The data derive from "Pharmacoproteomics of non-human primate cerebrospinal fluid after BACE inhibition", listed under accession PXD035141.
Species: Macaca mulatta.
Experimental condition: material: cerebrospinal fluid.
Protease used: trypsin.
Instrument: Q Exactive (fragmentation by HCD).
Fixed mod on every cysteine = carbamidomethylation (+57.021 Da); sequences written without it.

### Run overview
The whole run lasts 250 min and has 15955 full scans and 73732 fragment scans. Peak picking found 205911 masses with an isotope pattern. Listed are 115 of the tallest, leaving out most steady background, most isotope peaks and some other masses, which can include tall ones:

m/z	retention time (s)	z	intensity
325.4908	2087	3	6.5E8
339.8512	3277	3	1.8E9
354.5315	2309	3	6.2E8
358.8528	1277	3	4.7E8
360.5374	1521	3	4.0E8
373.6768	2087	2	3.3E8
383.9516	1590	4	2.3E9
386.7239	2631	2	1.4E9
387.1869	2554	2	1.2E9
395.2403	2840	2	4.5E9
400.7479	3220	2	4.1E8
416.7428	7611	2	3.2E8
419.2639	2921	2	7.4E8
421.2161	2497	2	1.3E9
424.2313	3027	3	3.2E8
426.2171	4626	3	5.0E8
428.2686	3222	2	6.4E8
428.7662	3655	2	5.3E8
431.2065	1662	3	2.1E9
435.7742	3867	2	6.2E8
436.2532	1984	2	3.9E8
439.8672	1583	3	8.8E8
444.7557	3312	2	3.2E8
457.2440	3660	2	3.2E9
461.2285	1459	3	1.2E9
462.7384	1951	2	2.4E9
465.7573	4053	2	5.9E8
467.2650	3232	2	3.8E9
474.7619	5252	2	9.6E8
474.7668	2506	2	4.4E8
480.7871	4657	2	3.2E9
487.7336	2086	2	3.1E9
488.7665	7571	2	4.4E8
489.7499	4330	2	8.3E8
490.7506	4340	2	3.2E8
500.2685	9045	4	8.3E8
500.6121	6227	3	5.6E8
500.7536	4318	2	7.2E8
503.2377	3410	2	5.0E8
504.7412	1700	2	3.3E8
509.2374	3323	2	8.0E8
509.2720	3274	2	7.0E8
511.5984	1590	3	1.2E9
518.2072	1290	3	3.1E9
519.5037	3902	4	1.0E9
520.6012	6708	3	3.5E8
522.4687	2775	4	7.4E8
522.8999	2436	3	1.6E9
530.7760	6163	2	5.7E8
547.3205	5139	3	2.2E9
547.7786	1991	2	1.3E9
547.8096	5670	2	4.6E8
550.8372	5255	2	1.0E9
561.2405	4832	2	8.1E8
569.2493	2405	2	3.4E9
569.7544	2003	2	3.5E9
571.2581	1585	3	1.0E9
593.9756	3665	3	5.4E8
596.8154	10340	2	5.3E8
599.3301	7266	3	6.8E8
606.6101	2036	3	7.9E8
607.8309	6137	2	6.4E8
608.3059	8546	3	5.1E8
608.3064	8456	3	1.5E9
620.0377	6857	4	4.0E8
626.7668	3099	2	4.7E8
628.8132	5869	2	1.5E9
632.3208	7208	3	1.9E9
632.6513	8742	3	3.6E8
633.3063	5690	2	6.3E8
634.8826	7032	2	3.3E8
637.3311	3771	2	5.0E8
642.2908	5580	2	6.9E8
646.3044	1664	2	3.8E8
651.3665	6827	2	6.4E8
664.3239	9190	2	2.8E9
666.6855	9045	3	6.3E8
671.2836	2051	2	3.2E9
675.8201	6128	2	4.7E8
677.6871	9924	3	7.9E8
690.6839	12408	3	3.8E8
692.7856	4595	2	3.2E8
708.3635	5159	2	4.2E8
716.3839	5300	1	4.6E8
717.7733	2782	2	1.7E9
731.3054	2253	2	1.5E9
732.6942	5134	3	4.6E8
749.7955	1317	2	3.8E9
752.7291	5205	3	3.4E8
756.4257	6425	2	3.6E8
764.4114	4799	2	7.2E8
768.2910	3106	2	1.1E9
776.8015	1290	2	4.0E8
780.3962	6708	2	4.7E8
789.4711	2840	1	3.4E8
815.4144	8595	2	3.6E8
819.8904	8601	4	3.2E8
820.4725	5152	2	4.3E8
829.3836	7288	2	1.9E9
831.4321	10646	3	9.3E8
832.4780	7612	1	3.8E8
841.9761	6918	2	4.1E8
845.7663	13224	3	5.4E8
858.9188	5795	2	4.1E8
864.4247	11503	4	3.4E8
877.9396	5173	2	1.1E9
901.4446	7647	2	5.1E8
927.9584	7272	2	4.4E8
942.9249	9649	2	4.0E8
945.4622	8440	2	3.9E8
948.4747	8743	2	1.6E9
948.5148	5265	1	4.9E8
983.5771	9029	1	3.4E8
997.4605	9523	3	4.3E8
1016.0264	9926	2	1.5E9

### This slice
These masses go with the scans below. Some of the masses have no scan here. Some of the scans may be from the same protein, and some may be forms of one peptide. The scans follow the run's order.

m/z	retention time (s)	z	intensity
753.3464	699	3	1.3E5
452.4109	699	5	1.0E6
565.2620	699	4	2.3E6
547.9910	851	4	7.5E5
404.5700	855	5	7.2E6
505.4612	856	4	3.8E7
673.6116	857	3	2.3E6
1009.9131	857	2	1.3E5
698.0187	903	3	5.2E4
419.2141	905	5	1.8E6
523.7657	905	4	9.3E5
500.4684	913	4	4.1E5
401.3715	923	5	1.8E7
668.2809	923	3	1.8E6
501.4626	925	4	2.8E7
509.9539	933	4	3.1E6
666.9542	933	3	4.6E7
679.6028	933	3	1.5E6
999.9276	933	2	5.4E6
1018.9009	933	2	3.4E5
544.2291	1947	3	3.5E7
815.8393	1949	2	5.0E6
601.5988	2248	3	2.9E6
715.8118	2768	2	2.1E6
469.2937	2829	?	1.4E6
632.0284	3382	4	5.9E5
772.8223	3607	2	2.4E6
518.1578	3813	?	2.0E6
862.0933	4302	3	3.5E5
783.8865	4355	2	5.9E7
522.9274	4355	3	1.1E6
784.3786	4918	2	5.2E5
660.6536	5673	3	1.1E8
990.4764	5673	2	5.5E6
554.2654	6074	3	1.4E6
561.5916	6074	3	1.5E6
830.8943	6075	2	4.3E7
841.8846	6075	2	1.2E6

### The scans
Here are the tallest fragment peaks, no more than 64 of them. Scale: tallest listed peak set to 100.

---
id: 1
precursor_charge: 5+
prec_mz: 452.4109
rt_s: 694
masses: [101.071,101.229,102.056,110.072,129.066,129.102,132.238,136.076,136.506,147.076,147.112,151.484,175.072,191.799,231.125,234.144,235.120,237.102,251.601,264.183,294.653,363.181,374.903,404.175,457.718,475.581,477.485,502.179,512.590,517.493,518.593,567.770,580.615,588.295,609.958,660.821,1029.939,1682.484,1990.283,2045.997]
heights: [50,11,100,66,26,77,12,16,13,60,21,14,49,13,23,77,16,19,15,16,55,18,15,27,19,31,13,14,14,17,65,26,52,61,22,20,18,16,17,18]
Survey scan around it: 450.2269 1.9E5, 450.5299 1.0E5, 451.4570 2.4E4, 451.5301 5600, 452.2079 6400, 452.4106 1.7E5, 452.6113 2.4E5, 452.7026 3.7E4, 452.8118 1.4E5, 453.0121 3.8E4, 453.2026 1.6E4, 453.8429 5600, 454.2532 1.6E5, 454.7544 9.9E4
ID: SSQESGEEARSQEKHPQESK, probability 90%
Ion assignments: 101.071 (imm Q); 102.056 (imm E); 110.072 (imm H); 129.102 (y1-H2O); 147.076 (a2); 147.112 (y1); 175.072 (b2); 234.144 (y2); 235.120 (internal-HP); 294.653 (y5 2+); 363.181 (y3); 475.581 (y12 3+); 502.179 (b5-NH3); 518.593 (y13 3+); 580.615 (y15 3+); 588.295 (y5)

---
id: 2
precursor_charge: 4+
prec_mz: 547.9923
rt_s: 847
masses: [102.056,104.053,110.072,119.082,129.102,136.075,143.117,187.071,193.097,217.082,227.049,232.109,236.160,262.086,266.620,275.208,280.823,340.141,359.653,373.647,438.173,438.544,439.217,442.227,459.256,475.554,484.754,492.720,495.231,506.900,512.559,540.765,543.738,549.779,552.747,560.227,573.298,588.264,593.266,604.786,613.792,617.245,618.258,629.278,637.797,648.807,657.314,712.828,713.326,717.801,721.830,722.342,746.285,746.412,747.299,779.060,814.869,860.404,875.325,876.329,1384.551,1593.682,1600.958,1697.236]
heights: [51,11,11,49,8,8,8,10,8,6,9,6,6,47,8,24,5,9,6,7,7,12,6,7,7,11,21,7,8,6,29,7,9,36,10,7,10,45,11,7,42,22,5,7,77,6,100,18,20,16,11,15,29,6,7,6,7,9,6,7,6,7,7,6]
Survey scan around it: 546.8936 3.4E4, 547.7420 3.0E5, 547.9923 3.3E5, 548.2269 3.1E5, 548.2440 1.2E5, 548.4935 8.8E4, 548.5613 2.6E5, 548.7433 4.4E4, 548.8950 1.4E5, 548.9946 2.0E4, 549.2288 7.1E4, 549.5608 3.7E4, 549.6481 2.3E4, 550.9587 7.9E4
ID: MAHGYGEESEEERGHERGK via the M+1 peak, probability 90%
Ion assignments: 102.056 (imm E); 104.053 (imm M); 110.072 (imm H); 129.102 (y1-H2O); 136.075 (imm Y); 340.141 (b3); 373.647 (b7 2+); 438.173 (b8 2+); 438.544 (y11 3+); 484.754 (y8 2+); 540.765 (y9-NH3 2+); 560.227 (b5); 604.786 (y10-H2O 2+); 613.792 (y10 2+); 617.245 (b6); 648.807 (y11-NH3 2+); 657.314 (y11 2+); 712.828 (y12-H2O 2+); 713.326 (y12-NH3 2+); 721.830 (y12 2+); 746.285 (b7); 814.869 (y14 2+); 875.325 (b8); 876.329 (b8 isotope)

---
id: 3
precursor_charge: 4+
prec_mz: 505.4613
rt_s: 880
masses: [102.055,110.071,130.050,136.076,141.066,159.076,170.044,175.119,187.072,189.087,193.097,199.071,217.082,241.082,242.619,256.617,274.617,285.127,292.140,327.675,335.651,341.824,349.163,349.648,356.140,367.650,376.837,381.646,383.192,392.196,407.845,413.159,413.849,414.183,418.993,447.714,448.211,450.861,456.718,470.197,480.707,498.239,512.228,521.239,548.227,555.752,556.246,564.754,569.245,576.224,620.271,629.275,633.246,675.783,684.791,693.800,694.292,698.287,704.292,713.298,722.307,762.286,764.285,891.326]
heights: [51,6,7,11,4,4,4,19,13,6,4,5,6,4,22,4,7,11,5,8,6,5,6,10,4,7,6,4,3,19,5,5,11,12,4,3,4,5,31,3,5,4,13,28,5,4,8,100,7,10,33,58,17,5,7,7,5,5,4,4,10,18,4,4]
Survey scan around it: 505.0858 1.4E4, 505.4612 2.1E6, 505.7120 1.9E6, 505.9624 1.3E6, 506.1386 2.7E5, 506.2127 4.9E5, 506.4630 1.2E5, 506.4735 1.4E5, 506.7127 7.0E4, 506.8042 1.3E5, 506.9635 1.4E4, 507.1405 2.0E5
ID: M[+15.9949]AHGYGEESEEERGHER, probability 99%
Ion assignments: 102.055 (imm E); 110.071 (imm H); 136.076 (imm Y); 159.076 (internal-GE-CO); 175.119 (y1); 187.072 (internal-GE); 189.087 (internal-ES-CO); 199.071 (internal-ES-H2O); 217.082 (internal-ES); 292.140 (b3-CH4SO); 327.675 (y5 2+); 349.163 (b4-CH4SO); 356.140 (b3); 376.837 (y9 3+); 381.646 (b7 2+); 383.192 (y6-H2O 2+); 392.196 (y6 2+); 413.159 (b4); 447.714 (y7-H2O 2+); 456.718 (y7 2+); 498.239 (y4); 512.228 (y8-H2O 2+); 521.239 (y8 2+); 548.227 (a5); 555.752 (y9-H2O 2+); 556.246 (y9-NH3 2+); 564.754 (y9 2+); 569.245 (b6-CH4SO); 576.224 (b5); 620.271 (y10-H2O 2+); 629.275 (y10 2+); 633.246 (b6); 684.791 (y11-H2O 2+); 693.800 (y11 2+); 698.287 (b7-CH4SO); 713.298 (y12-H2O 2+); 722.307 (y12 2+); 762.286 (b7); 891.326 (b8)

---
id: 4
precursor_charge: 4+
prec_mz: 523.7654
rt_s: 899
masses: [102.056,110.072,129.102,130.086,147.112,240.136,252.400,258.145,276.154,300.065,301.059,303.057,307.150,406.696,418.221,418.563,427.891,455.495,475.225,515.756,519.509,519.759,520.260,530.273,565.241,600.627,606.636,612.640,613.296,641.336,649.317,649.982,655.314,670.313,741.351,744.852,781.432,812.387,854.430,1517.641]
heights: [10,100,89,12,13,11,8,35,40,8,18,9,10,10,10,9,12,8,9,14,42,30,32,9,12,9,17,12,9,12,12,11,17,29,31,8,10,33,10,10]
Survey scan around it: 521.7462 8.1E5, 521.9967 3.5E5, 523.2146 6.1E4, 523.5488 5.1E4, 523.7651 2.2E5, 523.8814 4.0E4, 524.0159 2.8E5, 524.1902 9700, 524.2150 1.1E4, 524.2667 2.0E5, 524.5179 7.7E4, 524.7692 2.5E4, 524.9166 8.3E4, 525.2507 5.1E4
ID: KEELVARSETHAAGHAEEK, probability 99%
Ion assignments: 102.056 (imm E); 110.072 (imm H); 129.102 (y1-H2O); 130.086 (y1-NH3); 147.112 (y1); 240.136 (b2-H2O); 258.145 (b2); 276.154 (y2); 307.150 (y5 2+); 406.696 (y8 2+); 475.225 (y9 2+); 519.509 (precursor-NH3 4+); 519.759 (precursor-NH3 4+ isotope); 613.296 (y5); 649.317 (b18 3+); 655.314 (y18 3+); 670.313 (y6); 741.351 (y7); 812.387 (y8)

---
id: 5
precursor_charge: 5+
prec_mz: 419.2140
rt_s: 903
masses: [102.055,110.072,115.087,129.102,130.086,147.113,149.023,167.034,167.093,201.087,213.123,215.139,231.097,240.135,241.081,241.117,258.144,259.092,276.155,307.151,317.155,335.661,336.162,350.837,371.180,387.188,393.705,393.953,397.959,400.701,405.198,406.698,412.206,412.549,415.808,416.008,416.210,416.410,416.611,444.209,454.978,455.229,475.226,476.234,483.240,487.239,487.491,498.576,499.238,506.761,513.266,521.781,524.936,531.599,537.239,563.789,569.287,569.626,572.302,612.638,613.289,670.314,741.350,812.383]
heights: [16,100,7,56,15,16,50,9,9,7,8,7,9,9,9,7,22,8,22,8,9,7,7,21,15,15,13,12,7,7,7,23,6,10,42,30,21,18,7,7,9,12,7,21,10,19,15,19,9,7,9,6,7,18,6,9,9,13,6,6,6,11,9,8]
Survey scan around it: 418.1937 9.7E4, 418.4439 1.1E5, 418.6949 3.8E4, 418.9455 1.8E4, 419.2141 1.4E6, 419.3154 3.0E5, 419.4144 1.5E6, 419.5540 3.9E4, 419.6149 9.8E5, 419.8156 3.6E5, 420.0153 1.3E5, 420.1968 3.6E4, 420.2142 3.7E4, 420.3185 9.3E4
Same neutral mass as scan 4, at another charge and at about the same time. Shared peaks include that scan's y2, y5, y5 2+, y6, y7, y8, y8 2+ and y9 2+.
ID: KEELVARSETHAAGHAEEK, probability 99%
Ion assignments: 102.055 (imm E); 110.072 (imm H); 129.102 (y1-H2O); 130.086 (y1-NH3); 147.113 (y1); 201.087 (internal-AE); 231.097 (internal-ET); 240.135 (b2-H2O); 241.081 (internal-EE-H2O); 241.117 (b2-NH3); 258.144 (b2); 259.092 (internal-EE); 276.155 (y2); 307.151 (y5 2+); 317.155 (y9 3+); 335.661 (y6 2+); 350.837 (y10 3+); 371.180 (y7 2+); 387.188 (b3); 405.198 (y3); 406.698 (y8 2+); 415.808 (precursor-NH3 5+); 416.008 (precursor-NH3 5+ isotope); 416.210 (precursor-NH3 5+ 2nd isotope); 416.410 (precursor-NH3 5+ 3rd isotope); 475.226 (y9 2+); 476.234 (y4); 483.240 (b4-NH3); 498.576 (y14 3+); 513.266 (b9-NH3 2+); 521.781 (b9 2+); 531.599 (y15 3+); 563.789 (b10-NH3 2+); 569.287 (y16 3+); 569.626 (y16 3+ isotope); 572.302 (b10 2+); 613.289 (y5); 670.314 (y6); 741.350 (y7); 812.383 (y8)

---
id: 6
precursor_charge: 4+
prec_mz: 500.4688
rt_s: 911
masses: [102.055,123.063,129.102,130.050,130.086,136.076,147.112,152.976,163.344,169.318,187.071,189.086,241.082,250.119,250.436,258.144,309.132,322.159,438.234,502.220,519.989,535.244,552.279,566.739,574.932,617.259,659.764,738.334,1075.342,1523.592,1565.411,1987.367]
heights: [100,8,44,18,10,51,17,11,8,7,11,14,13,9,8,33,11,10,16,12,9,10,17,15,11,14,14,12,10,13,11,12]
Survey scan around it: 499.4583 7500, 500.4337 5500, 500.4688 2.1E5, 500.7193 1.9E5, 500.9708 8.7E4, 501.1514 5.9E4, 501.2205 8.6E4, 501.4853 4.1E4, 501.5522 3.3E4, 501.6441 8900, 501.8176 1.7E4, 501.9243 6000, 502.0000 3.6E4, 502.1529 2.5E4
ID: SEREDKEEEEGENYQK, probability 99%
Ion assignments: 102.055 (imm E); 129.102 (y1-H2O); 130.086 (y1-NH3); 136.076 (imm Y); 147.112 (y1); 187.071 (internal-EG); 189.086 (a2); 258.144 (y2-NH3); 309.132 (b5 2+); 438.234 (y3); 502.220 (b4); 535.244 (y4-NH3); 552.279 (y4); 566.739 (b9 2+); 617.259 (b5); 659.764 (b11 2+); 738.334 (y6)

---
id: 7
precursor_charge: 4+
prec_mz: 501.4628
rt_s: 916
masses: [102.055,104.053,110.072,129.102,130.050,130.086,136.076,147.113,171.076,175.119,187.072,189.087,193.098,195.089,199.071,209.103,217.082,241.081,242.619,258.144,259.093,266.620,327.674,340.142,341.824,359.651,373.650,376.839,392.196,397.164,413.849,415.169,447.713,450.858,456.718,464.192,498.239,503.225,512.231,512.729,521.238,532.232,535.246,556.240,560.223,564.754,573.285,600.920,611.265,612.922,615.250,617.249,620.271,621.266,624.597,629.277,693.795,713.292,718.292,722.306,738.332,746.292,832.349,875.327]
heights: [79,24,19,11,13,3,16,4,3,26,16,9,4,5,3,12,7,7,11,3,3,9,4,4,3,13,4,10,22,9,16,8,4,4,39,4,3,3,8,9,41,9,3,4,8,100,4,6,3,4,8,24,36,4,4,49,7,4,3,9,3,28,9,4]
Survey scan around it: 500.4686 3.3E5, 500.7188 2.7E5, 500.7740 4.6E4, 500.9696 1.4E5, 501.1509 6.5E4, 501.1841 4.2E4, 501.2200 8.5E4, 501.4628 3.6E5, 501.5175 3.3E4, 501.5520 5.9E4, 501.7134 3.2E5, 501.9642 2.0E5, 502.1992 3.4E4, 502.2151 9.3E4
Against scan 3, the neutral mass is about 15.99 Da lighter. Recurring here: scan 3's y6 2+, y7 2+, y8 2+, y9 2+, y9 3+, y10 2+, y11 2+ and y12 2+. Moved by the same mass: that scan's b3 to 340.142, b4 to 397.164, b5 to 560.223, b6 to 617.249, b7 to 746.292.
ID: MAHGYGEESEEERGHER, probability 99%
Ion assignments: 102.055 (imm E); 104.053 (imm M); 110.072 (imm H); 136.076 (imm Y); 175.119 (y1); 187.072 (internal-GE); 189.087 (internal-ES-CO); 195.089 (internal-HG); 199.071 (internal-ES-H2O); 209.103 (internal-AH); 217.082 (internal-ES); 241.081 (internal-EE-H2O); 259.093 (internal-EE); 327.674 (y5 2+); 340.142 (b3); 373.650 (b7 2+); 376.839 (y9 3+); 392.196 (y6 2+); 397.164 (b4); 415.169 (internal-HGYG); 447.713 (y7-H2O 2+); 456.718 (y7 2+); 498.239 (y4); 512.231 (y8-H2O 2+); 512.729 (y8-NH3 2+); 521.238 (y8 2+); 532.232 (a5); 556.240 (y9-NH3 2+); 560.223 (b5); 564.754 (y9 2+); 600.920 (y15 3+); 617.249 (b6); 620.271 (y10-H2O 2+); 624.597 (y16 3+); 629.277 (y10 2+); 693.795 (y11 2+); 718.292 (a7); 722.306 (y12 2+); 746.292 (b7); 832.349 (y14 2+); 875.327 (b8)

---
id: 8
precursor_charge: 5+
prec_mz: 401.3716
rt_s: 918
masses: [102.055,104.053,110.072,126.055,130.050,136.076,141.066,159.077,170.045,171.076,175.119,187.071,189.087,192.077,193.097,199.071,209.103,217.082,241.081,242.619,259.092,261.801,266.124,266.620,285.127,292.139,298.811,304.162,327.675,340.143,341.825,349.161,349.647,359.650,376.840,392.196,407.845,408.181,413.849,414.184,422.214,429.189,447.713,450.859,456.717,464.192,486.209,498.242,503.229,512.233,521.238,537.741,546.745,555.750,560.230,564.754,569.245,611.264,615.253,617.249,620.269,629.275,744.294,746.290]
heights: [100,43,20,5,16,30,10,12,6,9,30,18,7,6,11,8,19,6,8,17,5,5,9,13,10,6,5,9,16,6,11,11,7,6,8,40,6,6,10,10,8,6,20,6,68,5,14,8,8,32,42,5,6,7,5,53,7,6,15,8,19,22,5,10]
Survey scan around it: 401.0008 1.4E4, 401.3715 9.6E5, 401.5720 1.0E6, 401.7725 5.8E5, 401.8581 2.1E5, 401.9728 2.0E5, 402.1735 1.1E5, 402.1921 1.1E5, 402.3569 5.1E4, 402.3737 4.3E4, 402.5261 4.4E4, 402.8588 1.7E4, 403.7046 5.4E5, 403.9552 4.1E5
The same neutral mass as scan 7, at another charge and at about the same time. Recurring here: scan 7's y4, y5 2+, y6 2+, y7 2+, y8 2+, y9 2+, y9 3+ and y10 2+.
ID: MAHGYGEESEEERGHER, probability 99%
Ion assignments: 102.055 (imm E); 104.053 (imm M); 110.072 (imm H); 136.076 (imm Y); 159.077 (internal-GE-CO); 175.119 (y1); 187.071 (internal-GE); 189.087 (internal-ES-CO); 199.071 (internal-ES-H2O); 209.103 (internal-AH); 217.082 (internal-ES); 241.081 (internal-EE-H2O); 259.092 (internal-EE); 261.801 (y6 3+); 266.124 (internal-AHG); 304.162 (y2); 327.675 (y5 2+); 340.143 (b3); 376.840 (y9 3+); 392.196 (y6 2+); 429.189 (internal-AHGY); 447.713 (y7-H2O 2+); 456.717 (y7 2+); 498.242 (y4); 512.233 (y8-H2O 2+); 521.238 (y8 2+); 555.750 (y9-H2O 2+); 560.230 (b5); 564.754 (y9 2+); 617.249 (b6); 620.269 (y10-H2O 2+); 629.275 (y10 2+); 744.294 (b13-H2O 2+); 746.290 (b7)

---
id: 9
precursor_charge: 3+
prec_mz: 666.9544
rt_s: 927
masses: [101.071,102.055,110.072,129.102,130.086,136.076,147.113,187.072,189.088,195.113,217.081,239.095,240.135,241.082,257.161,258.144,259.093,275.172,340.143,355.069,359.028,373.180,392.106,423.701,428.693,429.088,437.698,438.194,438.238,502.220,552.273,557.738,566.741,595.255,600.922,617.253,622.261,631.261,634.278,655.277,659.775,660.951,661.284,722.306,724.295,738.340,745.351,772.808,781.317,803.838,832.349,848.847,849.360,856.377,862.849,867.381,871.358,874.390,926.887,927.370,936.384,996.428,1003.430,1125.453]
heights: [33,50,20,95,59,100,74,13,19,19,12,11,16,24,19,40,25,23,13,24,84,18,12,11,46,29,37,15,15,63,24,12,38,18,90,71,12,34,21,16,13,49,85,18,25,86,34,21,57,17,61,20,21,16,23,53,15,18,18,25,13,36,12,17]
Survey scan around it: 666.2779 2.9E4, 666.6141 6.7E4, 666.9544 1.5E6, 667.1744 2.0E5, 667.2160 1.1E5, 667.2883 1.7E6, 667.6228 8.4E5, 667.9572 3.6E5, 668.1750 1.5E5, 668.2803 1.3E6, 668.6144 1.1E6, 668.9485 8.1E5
The same neutral mass as scan 6, in a different charge state and at about the same time. Shared peaks include that scan's b4, b5, b9 2+, b11 2+, y1, y3, y4 and y6.
ID: SEREDKEEEEGENYQK, probability 99%
Ion assignments: 101.071 (imm Q); 102.055 (imm E); 129.102 (y1-H2O); 130.086 (y1-NH3); 136.076 (imm Y); 147.113 (y1); 187.072 (internal-EG); 189.088 (a2); 217.081 (b2); 241.082 (internal-EE-H2O); 257.161 (y2-H2O); 258.144 (y2-NH3); 259.093 (internal-EE); 275.172 (y2); 373.180 (b3); 428.693 (b7-H2O 2+); 437.698 (b7 2+); 438.238 (y3); 502.220 (b4); 552.273 (y4); 557.738 (b9-H2O 2+); 566.741 (b9 2+); 617.253 (b5); 622.261 (b10-H2O 2+); 631.261 (b10 2+); 659.775 (b11 2+); 660.951 (precursor-H2O 3+); 661.284 (precursor-NH3 3+); 724.295 (b12 2+); 738.340 (y6); 745.351 (b6); 772.808 (b13-NH3 2+); 781.317 (b13 2+); 849.360 (y7-H2O); 856.377 (b7-H2O); 862.849 (b14 2+); 867.381 (y7); 874.390 (b7); 926.887 (b15 2+); 996.428 (y8); 1003.430 (b8); 1125.453 (y9)

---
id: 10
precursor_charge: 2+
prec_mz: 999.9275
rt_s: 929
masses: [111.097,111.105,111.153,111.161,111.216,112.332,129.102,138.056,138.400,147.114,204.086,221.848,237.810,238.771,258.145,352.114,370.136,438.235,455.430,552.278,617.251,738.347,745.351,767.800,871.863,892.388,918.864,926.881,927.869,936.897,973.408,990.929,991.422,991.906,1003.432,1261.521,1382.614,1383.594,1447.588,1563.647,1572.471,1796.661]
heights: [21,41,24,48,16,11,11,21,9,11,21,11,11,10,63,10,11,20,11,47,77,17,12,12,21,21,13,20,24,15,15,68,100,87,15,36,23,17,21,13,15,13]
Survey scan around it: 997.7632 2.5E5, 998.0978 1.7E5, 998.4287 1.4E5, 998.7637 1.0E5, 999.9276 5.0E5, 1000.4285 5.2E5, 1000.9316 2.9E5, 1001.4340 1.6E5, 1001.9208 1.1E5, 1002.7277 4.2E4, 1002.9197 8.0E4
The same neutral mass as scan 9, at another charge and at about the same time. Shared peaks include scan 9's b5, b6, b8, b15 2+, y1, y3, y4 and y6.
ID: SEREDKEEEEGENYQK, probability 90%
Ion assignments: 129.102 (y1-H2O); 147.114 (y1); 258.145 (y2-NH3); 438.235 (y3); 552.278 (y4); 617.251 (b5); 738.347 (y6); 745.351 (b6); 926.881 (b15 2+); 990.929 (precursor-H2O 2+); 991.422 (precursor-NH3 2+); 1003.432 (b8); 1261.521 (b10); 1382.614 (y11); 1447.588 (b12)

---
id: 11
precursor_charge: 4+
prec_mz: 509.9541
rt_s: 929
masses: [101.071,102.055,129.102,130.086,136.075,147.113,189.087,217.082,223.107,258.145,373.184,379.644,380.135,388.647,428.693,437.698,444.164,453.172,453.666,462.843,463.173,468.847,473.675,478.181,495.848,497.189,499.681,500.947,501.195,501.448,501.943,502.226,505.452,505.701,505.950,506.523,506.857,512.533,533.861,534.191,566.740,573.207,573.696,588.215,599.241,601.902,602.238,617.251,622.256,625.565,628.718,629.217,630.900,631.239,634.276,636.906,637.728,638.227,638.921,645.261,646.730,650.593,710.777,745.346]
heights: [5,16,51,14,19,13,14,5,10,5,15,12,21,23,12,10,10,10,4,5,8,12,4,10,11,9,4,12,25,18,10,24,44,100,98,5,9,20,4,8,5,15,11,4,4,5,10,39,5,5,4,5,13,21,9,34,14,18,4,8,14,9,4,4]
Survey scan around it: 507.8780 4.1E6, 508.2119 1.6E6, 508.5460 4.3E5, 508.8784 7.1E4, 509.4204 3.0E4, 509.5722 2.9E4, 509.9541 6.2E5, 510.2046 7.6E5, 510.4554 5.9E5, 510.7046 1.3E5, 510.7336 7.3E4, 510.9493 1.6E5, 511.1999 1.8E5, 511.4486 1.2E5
Compared with scan 6, this peptide measures about 37.94 Da heavier. The peaks in common include that scan's b4, b5, b9 2+ and y1.
ID: SEREDKEEEEGENYQK, carrying a calcium ion in place of two protons (+37.947 Da) at an undetermined site, probability 90%
Ion assignments: 101.071 (imm Q); 102.055 (imm E); 129.102 (y1-H2O); 130.086 (y1-NH3); 136.075 (imm Y); 147.113 (y1); 189.087 (a2); 217.082 (b2); 258.145 (y2-NH3); 373.184 (b3); 379.644 (y6-H2O 2+); 380.135 (y6-NH3 2+); 388.647 (y6 2+); 428.693 (b7-H2O 2+); 437.698 (b7 2+); 444.164 (y7-H2O 2+); 453.172 (y7 2+); 495.848 (b12 3+); 502.226 (b4); 505.452 (precursor-H2O 4+); 505.701 (precursor-NH3 4+); 505.950 (precursor-NH3 4+ isotope); 512.533 (y12 3+); 533.861 (b13 3+); 534.191 (b13 3+ isotope); 566.740 (b9 2+); 573.207 (y9-H2O 2+); 573.696 (y9-NH3 2+); 588.215 (b14 3+); 599.241 (b5-H2O); 617.251 (b5); 622.256 (b10-H2O 2+); 630.900 (b15 3+); 631.239 (b15 3+ isotope); 637.728 (y10-H2O 2+); 638.227 (y10-H2O 2+ isotope); 646.730 (y10 2+); 650.593 (y15 3+); 710.777 (y11 2+); 745.346 (b6)

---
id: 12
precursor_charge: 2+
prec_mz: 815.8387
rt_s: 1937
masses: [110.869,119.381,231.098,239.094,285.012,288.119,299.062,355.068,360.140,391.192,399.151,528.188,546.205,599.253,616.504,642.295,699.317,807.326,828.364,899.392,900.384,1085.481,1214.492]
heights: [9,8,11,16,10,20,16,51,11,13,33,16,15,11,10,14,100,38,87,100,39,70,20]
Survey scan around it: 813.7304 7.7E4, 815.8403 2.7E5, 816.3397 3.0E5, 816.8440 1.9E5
ID: ADTEEWAEGGGHSRE, probability 99%
Ion assignments: 231.098 (internal-TE); 288.119 (b3); 360.140 (internal-TEE); 391.192 (y3); 399.151 (b4-H2O); 528.188 (b5-H2O); 546.205 (b5); 599.253 (y11-NH3 2+); 642.295 (y6); 699.317 (y7); 807.326 (precursor-NH3 2+); 828.364 (y8); 899.392 (y9); 1085.481 (y10)

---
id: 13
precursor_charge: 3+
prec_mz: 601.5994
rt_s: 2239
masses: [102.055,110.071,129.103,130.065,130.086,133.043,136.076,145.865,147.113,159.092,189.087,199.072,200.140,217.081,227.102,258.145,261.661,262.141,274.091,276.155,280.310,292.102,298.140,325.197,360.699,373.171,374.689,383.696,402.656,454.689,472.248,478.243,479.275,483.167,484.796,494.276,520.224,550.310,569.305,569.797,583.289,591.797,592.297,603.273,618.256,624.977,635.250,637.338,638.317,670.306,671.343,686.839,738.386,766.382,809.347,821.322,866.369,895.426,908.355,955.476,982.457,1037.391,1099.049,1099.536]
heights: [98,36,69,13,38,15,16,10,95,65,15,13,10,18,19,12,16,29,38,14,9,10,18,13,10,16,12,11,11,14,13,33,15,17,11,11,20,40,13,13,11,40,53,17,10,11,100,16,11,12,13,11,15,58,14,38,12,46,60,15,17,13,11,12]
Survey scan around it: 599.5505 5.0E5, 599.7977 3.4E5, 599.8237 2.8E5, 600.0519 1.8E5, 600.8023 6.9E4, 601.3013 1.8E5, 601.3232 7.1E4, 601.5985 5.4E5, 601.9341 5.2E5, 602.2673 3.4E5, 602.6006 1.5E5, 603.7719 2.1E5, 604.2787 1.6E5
ID: APRPQSEESWDEEDK, probability 99%
Ion assignments: 102.055 (imm E); 129.103 (y1-H2O); 130.086 (y1-NH3); 147.113 (y1); 159.092 (imm W); 189.087 (internal-SE-CO); 199.072 (internal-SE-H2O); 217.081 (internal-SE); 262.141 (y2); 325.197 (b3); 373.171 (y3-H2O); 374.689 (b7-H2O 2+); 383.696 (b7 2+); 402.656 (y6-NH3 2+); 454.689 (y7 2+); 479.275 (internal-PRPQ); 520.224 (y4); 550.310 (b5); 635.250 (y5); 637.338 (b6); 738.386 (a7); 766.382 (b7); 809.347 (y13-NH3 2+); 821.322 (y6); 866.369 (y14 2+); 895.426 (b8); 908.355 (y7); 982.457 (b9); 1037.391 (y8)

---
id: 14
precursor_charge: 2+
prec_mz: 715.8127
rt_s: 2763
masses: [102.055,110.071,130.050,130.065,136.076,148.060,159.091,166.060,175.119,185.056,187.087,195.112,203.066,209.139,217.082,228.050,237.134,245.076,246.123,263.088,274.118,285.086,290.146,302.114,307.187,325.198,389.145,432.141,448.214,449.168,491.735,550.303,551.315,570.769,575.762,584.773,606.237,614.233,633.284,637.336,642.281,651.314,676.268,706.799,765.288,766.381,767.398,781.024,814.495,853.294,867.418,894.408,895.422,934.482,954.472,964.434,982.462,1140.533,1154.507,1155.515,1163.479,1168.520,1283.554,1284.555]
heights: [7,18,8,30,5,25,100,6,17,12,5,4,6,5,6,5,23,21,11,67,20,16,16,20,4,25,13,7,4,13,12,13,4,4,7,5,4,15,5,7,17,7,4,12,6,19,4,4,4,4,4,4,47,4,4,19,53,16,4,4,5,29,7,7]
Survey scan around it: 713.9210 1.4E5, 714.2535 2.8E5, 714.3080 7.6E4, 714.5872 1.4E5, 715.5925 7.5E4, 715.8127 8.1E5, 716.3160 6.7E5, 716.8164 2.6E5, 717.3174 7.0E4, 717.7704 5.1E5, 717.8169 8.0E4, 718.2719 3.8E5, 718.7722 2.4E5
Compared with scan 13, this peptide measures about 372.17 Da lighter. Recurring here: that scan's b3, b5, b6, b7, b8 and b9. Moved by the same mass: scan 13's y4 to 148.060 (y1 here), y5 to 263.088 (y2 here), y6 to 449.168 (y3 here).
ID: APRPQSEESWDE, probability 99%
Ion assignments: 102.055 (imm E); 130.050 (y1-H2O); 148.060 (y1); 159.091 (imm W); 217.082 (internal-SE); 245.076 (y2-H2O); 246.123 (internal-SW-CO); 263.088 (y2); 274.118 (internal-SW); 302.114 (internal-WD); 307.187 (b3-H2O); 325.198 (b3); 389.145 (internal-SWD); 448.214 (b8 2+); 449.168 (y3); 491.735 (b9 2+); 550.303 (b5); 575.762 (b10-H2O 2+); 584.773 (b10 2+); 633.284 (b11-H2O 2+); 637.336 (b6); 642.281 (b11 2+); 706.799 (precursor-H2O 2+); 766.381 (b7); 895.422 (b8); 964.434 (b9-H2O); 982.462 (b9); 1140.533 (a10); 1168.520 (b10); 1283.554 (b11); 1284.555 (b11 isotope)

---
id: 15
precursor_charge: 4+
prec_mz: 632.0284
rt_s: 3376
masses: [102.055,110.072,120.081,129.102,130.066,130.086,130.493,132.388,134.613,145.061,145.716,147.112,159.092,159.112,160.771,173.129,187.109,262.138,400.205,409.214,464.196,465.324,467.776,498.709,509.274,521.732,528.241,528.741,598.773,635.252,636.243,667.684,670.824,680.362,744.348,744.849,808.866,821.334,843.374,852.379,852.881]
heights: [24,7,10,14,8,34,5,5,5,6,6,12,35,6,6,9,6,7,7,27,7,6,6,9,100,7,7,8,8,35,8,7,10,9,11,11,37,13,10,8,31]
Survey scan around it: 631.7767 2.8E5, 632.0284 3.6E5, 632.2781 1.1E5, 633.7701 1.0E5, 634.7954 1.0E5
ID: GSEEYRAPRPQSEESWDEEDK via the M+1 peak, probability 90%
Ion assignments: 102.055 (imm E); 129.102 (y1-H2O); 130.086 (y1-NH3); 145.061 (b2); 147.112 (y1); 159.092 (imm W); 262.138 (y2); 635.252 (y5); 670.824 (b12-H2O 2+); 744.348 (b13 2+); 744.849 (b13 2+ isotope); 808.866 (b14 2+); 821.334 (y6); 843.374 (b15-H2O 2+); 852.379 (b15 2+); 852.881 (b15 2+ isotope)

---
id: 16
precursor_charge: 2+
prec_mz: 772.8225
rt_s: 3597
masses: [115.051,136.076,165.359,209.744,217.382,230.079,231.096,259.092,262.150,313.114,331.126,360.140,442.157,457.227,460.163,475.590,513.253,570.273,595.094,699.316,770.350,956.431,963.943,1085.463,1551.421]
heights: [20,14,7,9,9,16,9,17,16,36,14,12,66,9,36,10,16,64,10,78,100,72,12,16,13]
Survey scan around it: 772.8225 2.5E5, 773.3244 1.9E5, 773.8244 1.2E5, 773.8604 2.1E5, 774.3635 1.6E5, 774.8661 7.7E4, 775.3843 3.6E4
ID: [+43.0058]-ADTEEWAEGGGHSR, probability 90%
Ion assignments: 115.051 (b1); 230.079 (b2); 231.096 (internal-TE); 259.092 (internal-EE); 262.150 (y2); 313.114 (b3-H2O); 331.126 (b3); 360.140 (internal-TEE); 442.157 (b4-H2O); 460.163 (b4); 513.253 (y5); 570.273 (y6); 699.316 (y7); 770.350 (y8); 956.431 (y9); 1085.463 (y10)

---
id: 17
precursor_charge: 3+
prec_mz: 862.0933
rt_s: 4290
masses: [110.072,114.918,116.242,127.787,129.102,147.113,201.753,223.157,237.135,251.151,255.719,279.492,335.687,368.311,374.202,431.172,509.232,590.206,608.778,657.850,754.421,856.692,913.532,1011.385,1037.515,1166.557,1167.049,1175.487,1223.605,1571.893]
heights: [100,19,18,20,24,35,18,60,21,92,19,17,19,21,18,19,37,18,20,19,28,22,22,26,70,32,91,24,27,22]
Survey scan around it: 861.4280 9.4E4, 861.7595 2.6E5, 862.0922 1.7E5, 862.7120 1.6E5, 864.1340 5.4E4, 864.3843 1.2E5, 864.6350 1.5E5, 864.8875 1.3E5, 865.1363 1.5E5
ID: HLEEPGETQNAFLNERNQASAVK via the M+2 peak, probability 60%
Ion assignments: 110.072 (imm H); 129.102 (y1-H2O); 147.113 (y1); 223.157 (a2); 251.151 (b2); 509.232 (b4); 1037.515 (y19 2+); 1166.557 (y21 2+)

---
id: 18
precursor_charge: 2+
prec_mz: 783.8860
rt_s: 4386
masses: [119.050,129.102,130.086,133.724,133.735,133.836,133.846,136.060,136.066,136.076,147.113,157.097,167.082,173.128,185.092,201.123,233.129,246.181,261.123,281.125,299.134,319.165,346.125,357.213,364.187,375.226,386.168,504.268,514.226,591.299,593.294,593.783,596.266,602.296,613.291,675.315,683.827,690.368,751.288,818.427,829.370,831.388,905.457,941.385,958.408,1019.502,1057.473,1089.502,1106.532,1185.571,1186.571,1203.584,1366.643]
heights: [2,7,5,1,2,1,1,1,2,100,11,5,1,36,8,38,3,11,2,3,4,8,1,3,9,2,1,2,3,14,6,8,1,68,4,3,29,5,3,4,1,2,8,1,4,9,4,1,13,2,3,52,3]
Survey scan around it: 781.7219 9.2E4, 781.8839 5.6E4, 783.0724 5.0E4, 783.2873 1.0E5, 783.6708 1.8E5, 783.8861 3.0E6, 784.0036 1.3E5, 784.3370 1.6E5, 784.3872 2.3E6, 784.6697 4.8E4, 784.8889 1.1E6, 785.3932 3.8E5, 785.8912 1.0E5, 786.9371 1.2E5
ID: SLYPSNSQVSEEVK, probability 99%
Ion assignments: 129.102 (y1-H2O); 130.086 (y1-NH3); 136.076 (imm Y); 147.113 (y1); 157.097 (internal-PS-CO); 167.082 (internal-PS-H2O); 173.128 (a2); 185.092 (internal-PS); 201.123 (b2); 233.129 (internal-YP-CO); 246.181 (y2); 261.123 (internal-YP); 281.125 (internal-PSN-H2O); 299.134 (internal-PSN); 346.125 (internal-SEE); 357.213 (y3-H2O); 364.187 (b3); 375.226 (y3); 386.168 (internal-PSNS); 504.268 (y4); 514.226 (internal-PSNSQ); 591.299 (y5); 593.294 (y11-H2O 2+); 593.783 (y11-NH3 2+); 602.296 (y11 2+); 613.291 (internal-PSNSQV); 675.315 (y12-NH3 2+); 683.827 (y12 2+); 690.368 (y6); 818.427 (y7); 905.457 (y8); 1019.502 (y9); 1089.502 (y10-NH3); 1106.532 (y10); 1185.571 (y11-H2O); 1186.571 (y11-H2O isotope); 1203.584 (y11); 1366.643 (y12)

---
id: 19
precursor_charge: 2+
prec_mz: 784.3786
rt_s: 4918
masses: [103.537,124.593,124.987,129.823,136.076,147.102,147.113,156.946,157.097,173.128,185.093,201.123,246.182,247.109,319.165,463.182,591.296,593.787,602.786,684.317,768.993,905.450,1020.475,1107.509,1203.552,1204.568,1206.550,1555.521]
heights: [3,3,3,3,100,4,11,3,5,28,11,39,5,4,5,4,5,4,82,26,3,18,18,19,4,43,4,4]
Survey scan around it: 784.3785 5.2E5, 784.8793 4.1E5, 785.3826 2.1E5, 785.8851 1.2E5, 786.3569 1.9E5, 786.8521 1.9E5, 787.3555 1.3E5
Relative to scan 18, this peptide measures about 0.99 Da heavier. Shared peaks include that scan's b2, y1, y2, y5 and y8. Shifted by that mass, divided by the ion's charge: scan 18's y9 to 1020.475, y10 to 1107.509, y11 to 1204.568, y11 2+ to 602.786, y12 2+ to 684.317.
ID: SLYPSN[+0.9840]SQVSEEVK, probability 98%
Ion assignments: 136.076 (imm Y); 147.113 (y1); 157.097 (internal-PS-CO); 173.128 (a2); 185.093 (internal-PS); 201.123 (b2); 246.182 (y2); 463.182 (internal-YPSN[+0.9840]); 591.296 (y5); 593.787 (y11-H2O 2+); 602.786 (y11 2+); 684.317 (y12 2+); 905.450 (y8); 1020.475 (y9); 1107.509 (y10); 1204.568 (y11)

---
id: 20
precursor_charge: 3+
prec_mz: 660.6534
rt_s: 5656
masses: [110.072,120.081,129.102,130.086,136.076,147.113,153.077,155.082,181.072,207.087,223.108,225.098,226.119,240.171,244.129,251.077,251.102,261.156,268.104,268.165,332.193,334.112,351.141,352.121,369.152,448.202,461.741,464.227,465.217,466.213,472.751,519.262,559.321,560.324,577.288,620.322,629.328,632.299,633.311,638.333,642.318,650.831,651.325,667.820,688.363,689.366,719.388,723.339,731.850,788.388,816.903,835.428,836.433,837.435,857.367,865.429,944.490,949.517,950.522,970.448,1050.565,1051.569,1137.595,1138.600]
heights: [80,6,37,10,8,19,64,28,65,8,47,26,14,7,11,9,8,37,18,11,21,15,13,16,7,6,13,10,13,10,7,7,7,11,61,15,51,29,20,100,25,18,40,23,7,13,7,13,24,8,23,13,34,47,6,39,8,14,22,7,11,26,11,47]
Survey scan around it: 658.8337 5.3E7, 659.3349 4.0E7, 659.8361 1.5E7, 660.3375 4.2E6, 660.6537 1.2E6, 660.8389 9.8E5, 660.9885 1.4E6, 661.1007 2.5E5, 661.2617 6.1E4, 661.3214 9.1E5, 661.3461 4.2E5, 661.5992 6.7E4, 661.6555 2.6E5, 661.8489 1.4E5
ID: SYPGIQAPEDLEGERYR, probability 99%
Ion assignments: 136.076 (imm Y); 223.108 (a2); 251.102 (b2); 461.741 (y7 2+); 577.288 (y15 3+); 632.299 (y10 2+); 667.820 (y11 2+); 723.339 (y12-NH3 2+); 731.850 (y12 2+); 788.388 (y13 2+); 816.903 (y14 2+); 865.429 (y15 2+)

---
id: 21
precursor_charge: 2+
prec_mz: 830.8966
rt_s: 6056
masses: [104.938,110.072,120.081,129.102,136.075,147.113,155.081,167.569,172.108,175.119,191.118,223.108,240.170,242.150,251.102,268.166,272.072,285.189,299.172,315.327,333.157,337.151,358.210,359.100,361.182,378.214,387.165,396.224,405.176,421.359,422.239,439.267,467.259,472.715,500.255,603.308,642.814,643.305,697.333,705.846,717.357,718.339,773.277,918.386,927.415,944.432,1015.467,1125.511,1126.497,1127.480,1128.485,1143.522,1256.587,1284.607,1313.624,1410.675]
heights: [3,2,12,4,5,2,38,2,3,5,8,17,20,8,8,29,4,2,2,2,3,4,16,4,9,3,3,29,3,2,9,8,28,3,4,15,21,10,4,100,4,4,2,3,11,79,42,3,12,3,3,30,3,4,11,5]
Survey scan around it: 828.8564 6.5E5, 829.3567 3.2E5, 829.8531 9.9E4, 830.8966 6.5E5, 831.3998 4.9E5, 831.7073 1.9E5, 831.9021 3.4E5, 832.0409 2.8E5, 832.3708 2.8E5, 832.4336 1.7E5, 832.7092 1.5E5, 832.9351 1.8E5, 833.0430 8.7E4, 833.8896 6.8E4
Against scan 20, this peptide measures about 319.16 Da lighter. Recurring here: scan 20's b2. Shifted by that mass, divided by the ion's charge: scan 20's y10 2+ to 472.715 (y8 2+ here), y15 2+ to 705.846 (y13 2+ here).
ID: SYPGIQAPEDLEGER, probability 99%
Ion assignments: 136.075 (imm Y); 155.081 (internal-PG); 175.119 (y1); 223.108 (a2); 242.150 (internal-IQ); 251.102 (b2); 268.166 (internal-PGI); 299.172 (internal-GIQ); 361.182 (y3); 387.165 (b4-H2O); 396.224 (internal-PGIQ); 405.176 (b4); 467.259 (internal-PGIQA); 472.715 (y8 2+); 500.255 (b5-H2O); 603.308 (y5); 697.333 (y13-NH3 2+); 705.846 (y13 2+); 717.357 (b7); 718.339 (y6); 927.415 (y8-NH3); 944.432 (y8); 1015.467 (y9); 1125.511 (y10-H2O); 1126.497 (y10-NH3); 1143.522 (y10); 1256.587 (y11); 1313.624 (y12); 1410.675 (y13)

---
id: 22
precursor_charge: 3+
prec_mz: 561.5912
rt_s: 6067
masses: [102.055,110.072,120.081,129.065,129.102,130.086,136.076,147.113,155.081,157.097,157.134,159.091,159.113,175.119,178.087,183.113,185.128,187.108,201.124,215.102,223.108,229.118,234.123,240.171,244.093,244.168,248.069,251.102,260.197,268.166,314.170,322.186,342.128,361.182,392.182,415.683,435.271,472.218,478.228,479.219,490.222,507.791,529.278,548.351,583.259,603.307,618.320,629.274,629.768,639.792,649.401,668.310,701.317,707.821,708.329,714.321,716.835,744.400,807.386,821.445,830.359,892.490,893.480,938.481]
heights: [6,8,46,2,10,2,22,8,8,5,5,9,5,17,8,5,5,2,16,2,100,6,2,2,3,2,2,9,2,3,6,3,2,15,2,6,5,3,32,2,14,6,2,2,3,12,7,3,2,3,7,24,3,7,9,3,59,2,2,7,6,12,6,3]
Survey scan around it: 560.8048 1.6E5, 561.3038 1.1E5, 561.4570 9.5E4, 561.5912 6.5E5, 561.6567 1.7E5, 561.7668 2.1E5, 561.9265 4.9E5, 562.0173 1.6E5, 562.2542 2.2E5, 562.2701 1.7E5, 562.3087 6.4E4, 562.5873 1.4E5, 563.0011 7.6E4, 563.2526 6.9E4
Compared with scan 21, this peptide measures about 21.97 Da heavier. The peaks in common include that scan's b2, y1, y3 and y5. Moved by the same mass, divided by the ion's charge: scan 21's y13 2+ to 716.835.
ID: SYPGIQAPEDLEGER + a sodium ion in place of a proton (+21.982 Da) (site open), probability 90%
Ion assignments: 102.055 (imm E); 136.076 (imm Y); 155.081 (internal-PG); 175.119 (y1); 201.124 (internal-DL-CO); 223.108 (a2); 229.118 (internal-DL); 251.102 (b2); 268.166 (internal-PGI); 361.182 (y3); 472.218 (y4-H2O); 478.228 (y13 3+); 490.222 (y4); 583.259 (y10 2+); 603.307 (y5); 639.792 (y11 2+); 668.310 (y12 2+); 701.317 (y6-NH3); 707.821 (y13-H2O 2+); 708.329 (y13-NH3 2+); 716.835 (y13 2+)

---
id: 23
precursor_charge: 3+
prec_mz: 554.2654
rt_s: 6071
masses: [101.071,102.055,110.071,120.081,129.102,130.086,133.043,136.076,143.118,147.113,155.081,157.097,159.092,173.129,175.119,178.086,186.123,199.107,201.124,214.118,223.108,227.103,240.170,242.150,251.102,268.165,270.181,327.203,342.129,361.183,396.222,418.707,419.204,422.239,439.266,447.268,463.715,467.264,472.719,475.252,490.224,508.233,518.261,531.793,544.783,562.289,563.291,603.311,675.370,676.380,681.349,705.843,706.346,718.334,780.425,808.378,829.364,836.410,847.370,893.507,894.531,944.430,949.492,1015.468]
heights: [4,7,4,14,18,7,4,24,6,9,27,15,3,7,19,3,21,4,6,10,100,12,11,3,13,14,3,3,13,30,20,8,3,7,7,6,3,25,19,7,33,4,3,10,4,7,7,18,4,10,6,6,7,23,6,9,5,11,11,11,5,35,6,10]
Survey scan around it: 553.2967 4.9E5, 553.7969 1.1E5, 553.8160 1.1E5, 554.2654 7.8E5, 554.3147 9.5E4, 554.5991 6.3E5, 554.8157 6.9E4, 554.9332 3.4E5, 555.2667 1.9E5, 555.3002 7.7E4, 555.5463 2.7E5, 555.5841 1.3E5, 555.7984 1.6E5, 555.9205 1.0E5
Same neutral mass as scan 21, in a different charge state and at about the same time. Recurring here: that scan's y1, y3, y5, y6, y8, y8 2+, y9 and y13 2+.
ID: SYPGIQAPEDLEGER, probability 99%
Ion assignments: 101.071 (imm Q); 102.055 (imm E); 136.076 (imm Y); 155.081 (internal-PG); 175.119 (y1); 199.107 (internal-PE-CO); 223.108 (a2); 227.103 (internal-PE); 242.150 (internal-IQ); 251.102 (b2); 268.165 (internal-PGI); 342.129 (internal-PED); 361.183 (y3); 396.222 (internal-PGIQ); 463.715 (y8-H2O 2+); 467.264 (internal-PGIQA); 472.719 (y8 2+); 490.224 (y4); 508.233 (y9 2+); 518.261 (b5); 603.311 (y5); 705.843 (y13 2+); 706.346 (y13 2+ isotope); 718.334 (y6); 829.364 (y7-H2O); 847.370 (y7); 944.430 (y8); 1015.468 (y9)

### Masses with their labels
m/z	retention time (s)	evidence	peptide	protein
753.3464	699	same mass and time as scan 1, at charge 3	SSQESGEEARSQEKHPQESK	CHGB
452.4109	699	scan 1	SSQESGEEARSQEKHPQESK	CHGB
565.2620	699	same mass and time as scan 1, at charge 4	SSQESGEEARSQEKHPQESK	CHGB
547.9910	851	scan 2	MAHGYGEESEEERGHERGK via the M+1 peak	CHGB
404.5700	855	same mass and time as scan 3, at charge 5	M[+15.9949]AHGYGEESEEERGHER	CHGB
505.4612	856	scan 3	M[+15.9949]AHGYGEESEEERGHER	CHGB
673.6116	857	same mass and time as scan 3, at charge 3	M[+15.9949]AHGYGEESEEERGHER	CHGB
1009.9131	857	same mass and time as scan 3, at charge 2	M[+15.9949]AHGYGEESEEERGHER	CHGB
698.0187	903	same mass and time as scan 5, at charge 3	KEELVARSETHAAGHAEEK	CHGB
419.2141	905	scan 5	KEELVARSETHAAGHAEEK	CHGB
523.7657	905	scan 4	KEELVARSETHAAGHAEEK	CHGB
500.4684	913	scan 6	SEREDKEEEEGENYQK	CHGB
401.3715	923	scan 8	MAHGYGEESEEERGHER	CHGB
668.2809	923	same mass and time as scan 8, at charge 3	MAHGYGEESEEERGHER	CHGB
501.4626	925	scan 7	MAHGYGEESEEERGHER	CHGB
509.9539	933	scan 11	SEREDKEEEEGENYQK with a calcium ion in place of two protons (+37.947 Da); the site is not settled	CHGB
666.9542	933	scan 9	SEREDKEEEEGENYQK	CHGB
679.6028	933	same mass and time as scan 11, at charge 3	SEREDKEEEEGENYQK and a calcium ion in place of two protons (+37.947 Da), position not fixed by the fragments	CHGB
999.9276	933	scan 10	SEREDKEEEEGENYQK	CHGB
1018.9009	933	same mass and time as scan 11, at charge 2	SEREDKEEEEGENYQK with a calcium ion in place of two protons (+37.947 Da) (unlocalised)	CHGB
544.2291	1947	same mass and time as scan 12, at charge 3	ADTEEWAEGGGHSRE	CHGB
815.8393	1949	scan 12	ADTEEWAEGGGHSRE	CHGB
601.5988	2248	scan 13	APRPQSEESWDEEDK	CHGB
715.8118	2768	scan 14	APRPQSEESWDE	CHGB
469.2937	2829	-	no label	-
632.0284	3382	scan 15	GSEEYRAPRPQSEESWDEEDK via the M+1 peak	CHGB
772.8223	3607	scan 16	[+43.0058]-ADTEEWAEGGGHSR	CHGB
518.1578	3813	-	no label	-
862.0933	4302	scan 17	HLEEPGETQNAFLNERNQASAVK via the M+2 peak (uncertain)	CHGB, if the peptide is right
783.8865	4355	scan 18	SLYPSNSQVSEEVK	CHGB
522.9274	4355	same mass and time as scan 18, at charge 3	SLYPSNSQVSEEVK	CHGB
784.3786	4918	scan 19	SLYPSN[+0.9840]SQVSEEVK	CHGB
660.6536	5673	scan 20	SYPGIQAPEDLEGERYR	CHGB
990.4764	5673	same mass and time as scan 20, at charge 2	SYPGIQAPEDLEGERYR	CHGB
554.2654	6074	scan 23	SYPGIQAPEDLEGER	CHGB
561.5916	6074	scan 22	SYPGIQAPEDLEGER with a sodium ion in place of a proton (+21.982 Da); the site is not settled	CHGB
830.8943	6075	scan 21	SYPGIQAPEDLEGER	CHGB
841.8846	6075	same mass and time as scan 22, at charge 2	SYPGIQAPEDLEGER and a sodium ion in place of a proton (+21.982 Da), position not fixed by the fragments	CHGB

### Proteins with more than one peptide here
- Scans 1, 2, 3, 4, 5, 6, 7, 8, 9, 10, 11, 12, 13, 14, 15, 16, 18, 19, 20, 21, 22 and 23: 13 peptides of Secretogranin-1 (CHGB, A0A5F8A667). These scans cover residues 171-185, 193-206, 213-228, 263-281, 288-307, 400-416, 419-439 and 450-468 of its 730 residues. Scan 17 may belong here too.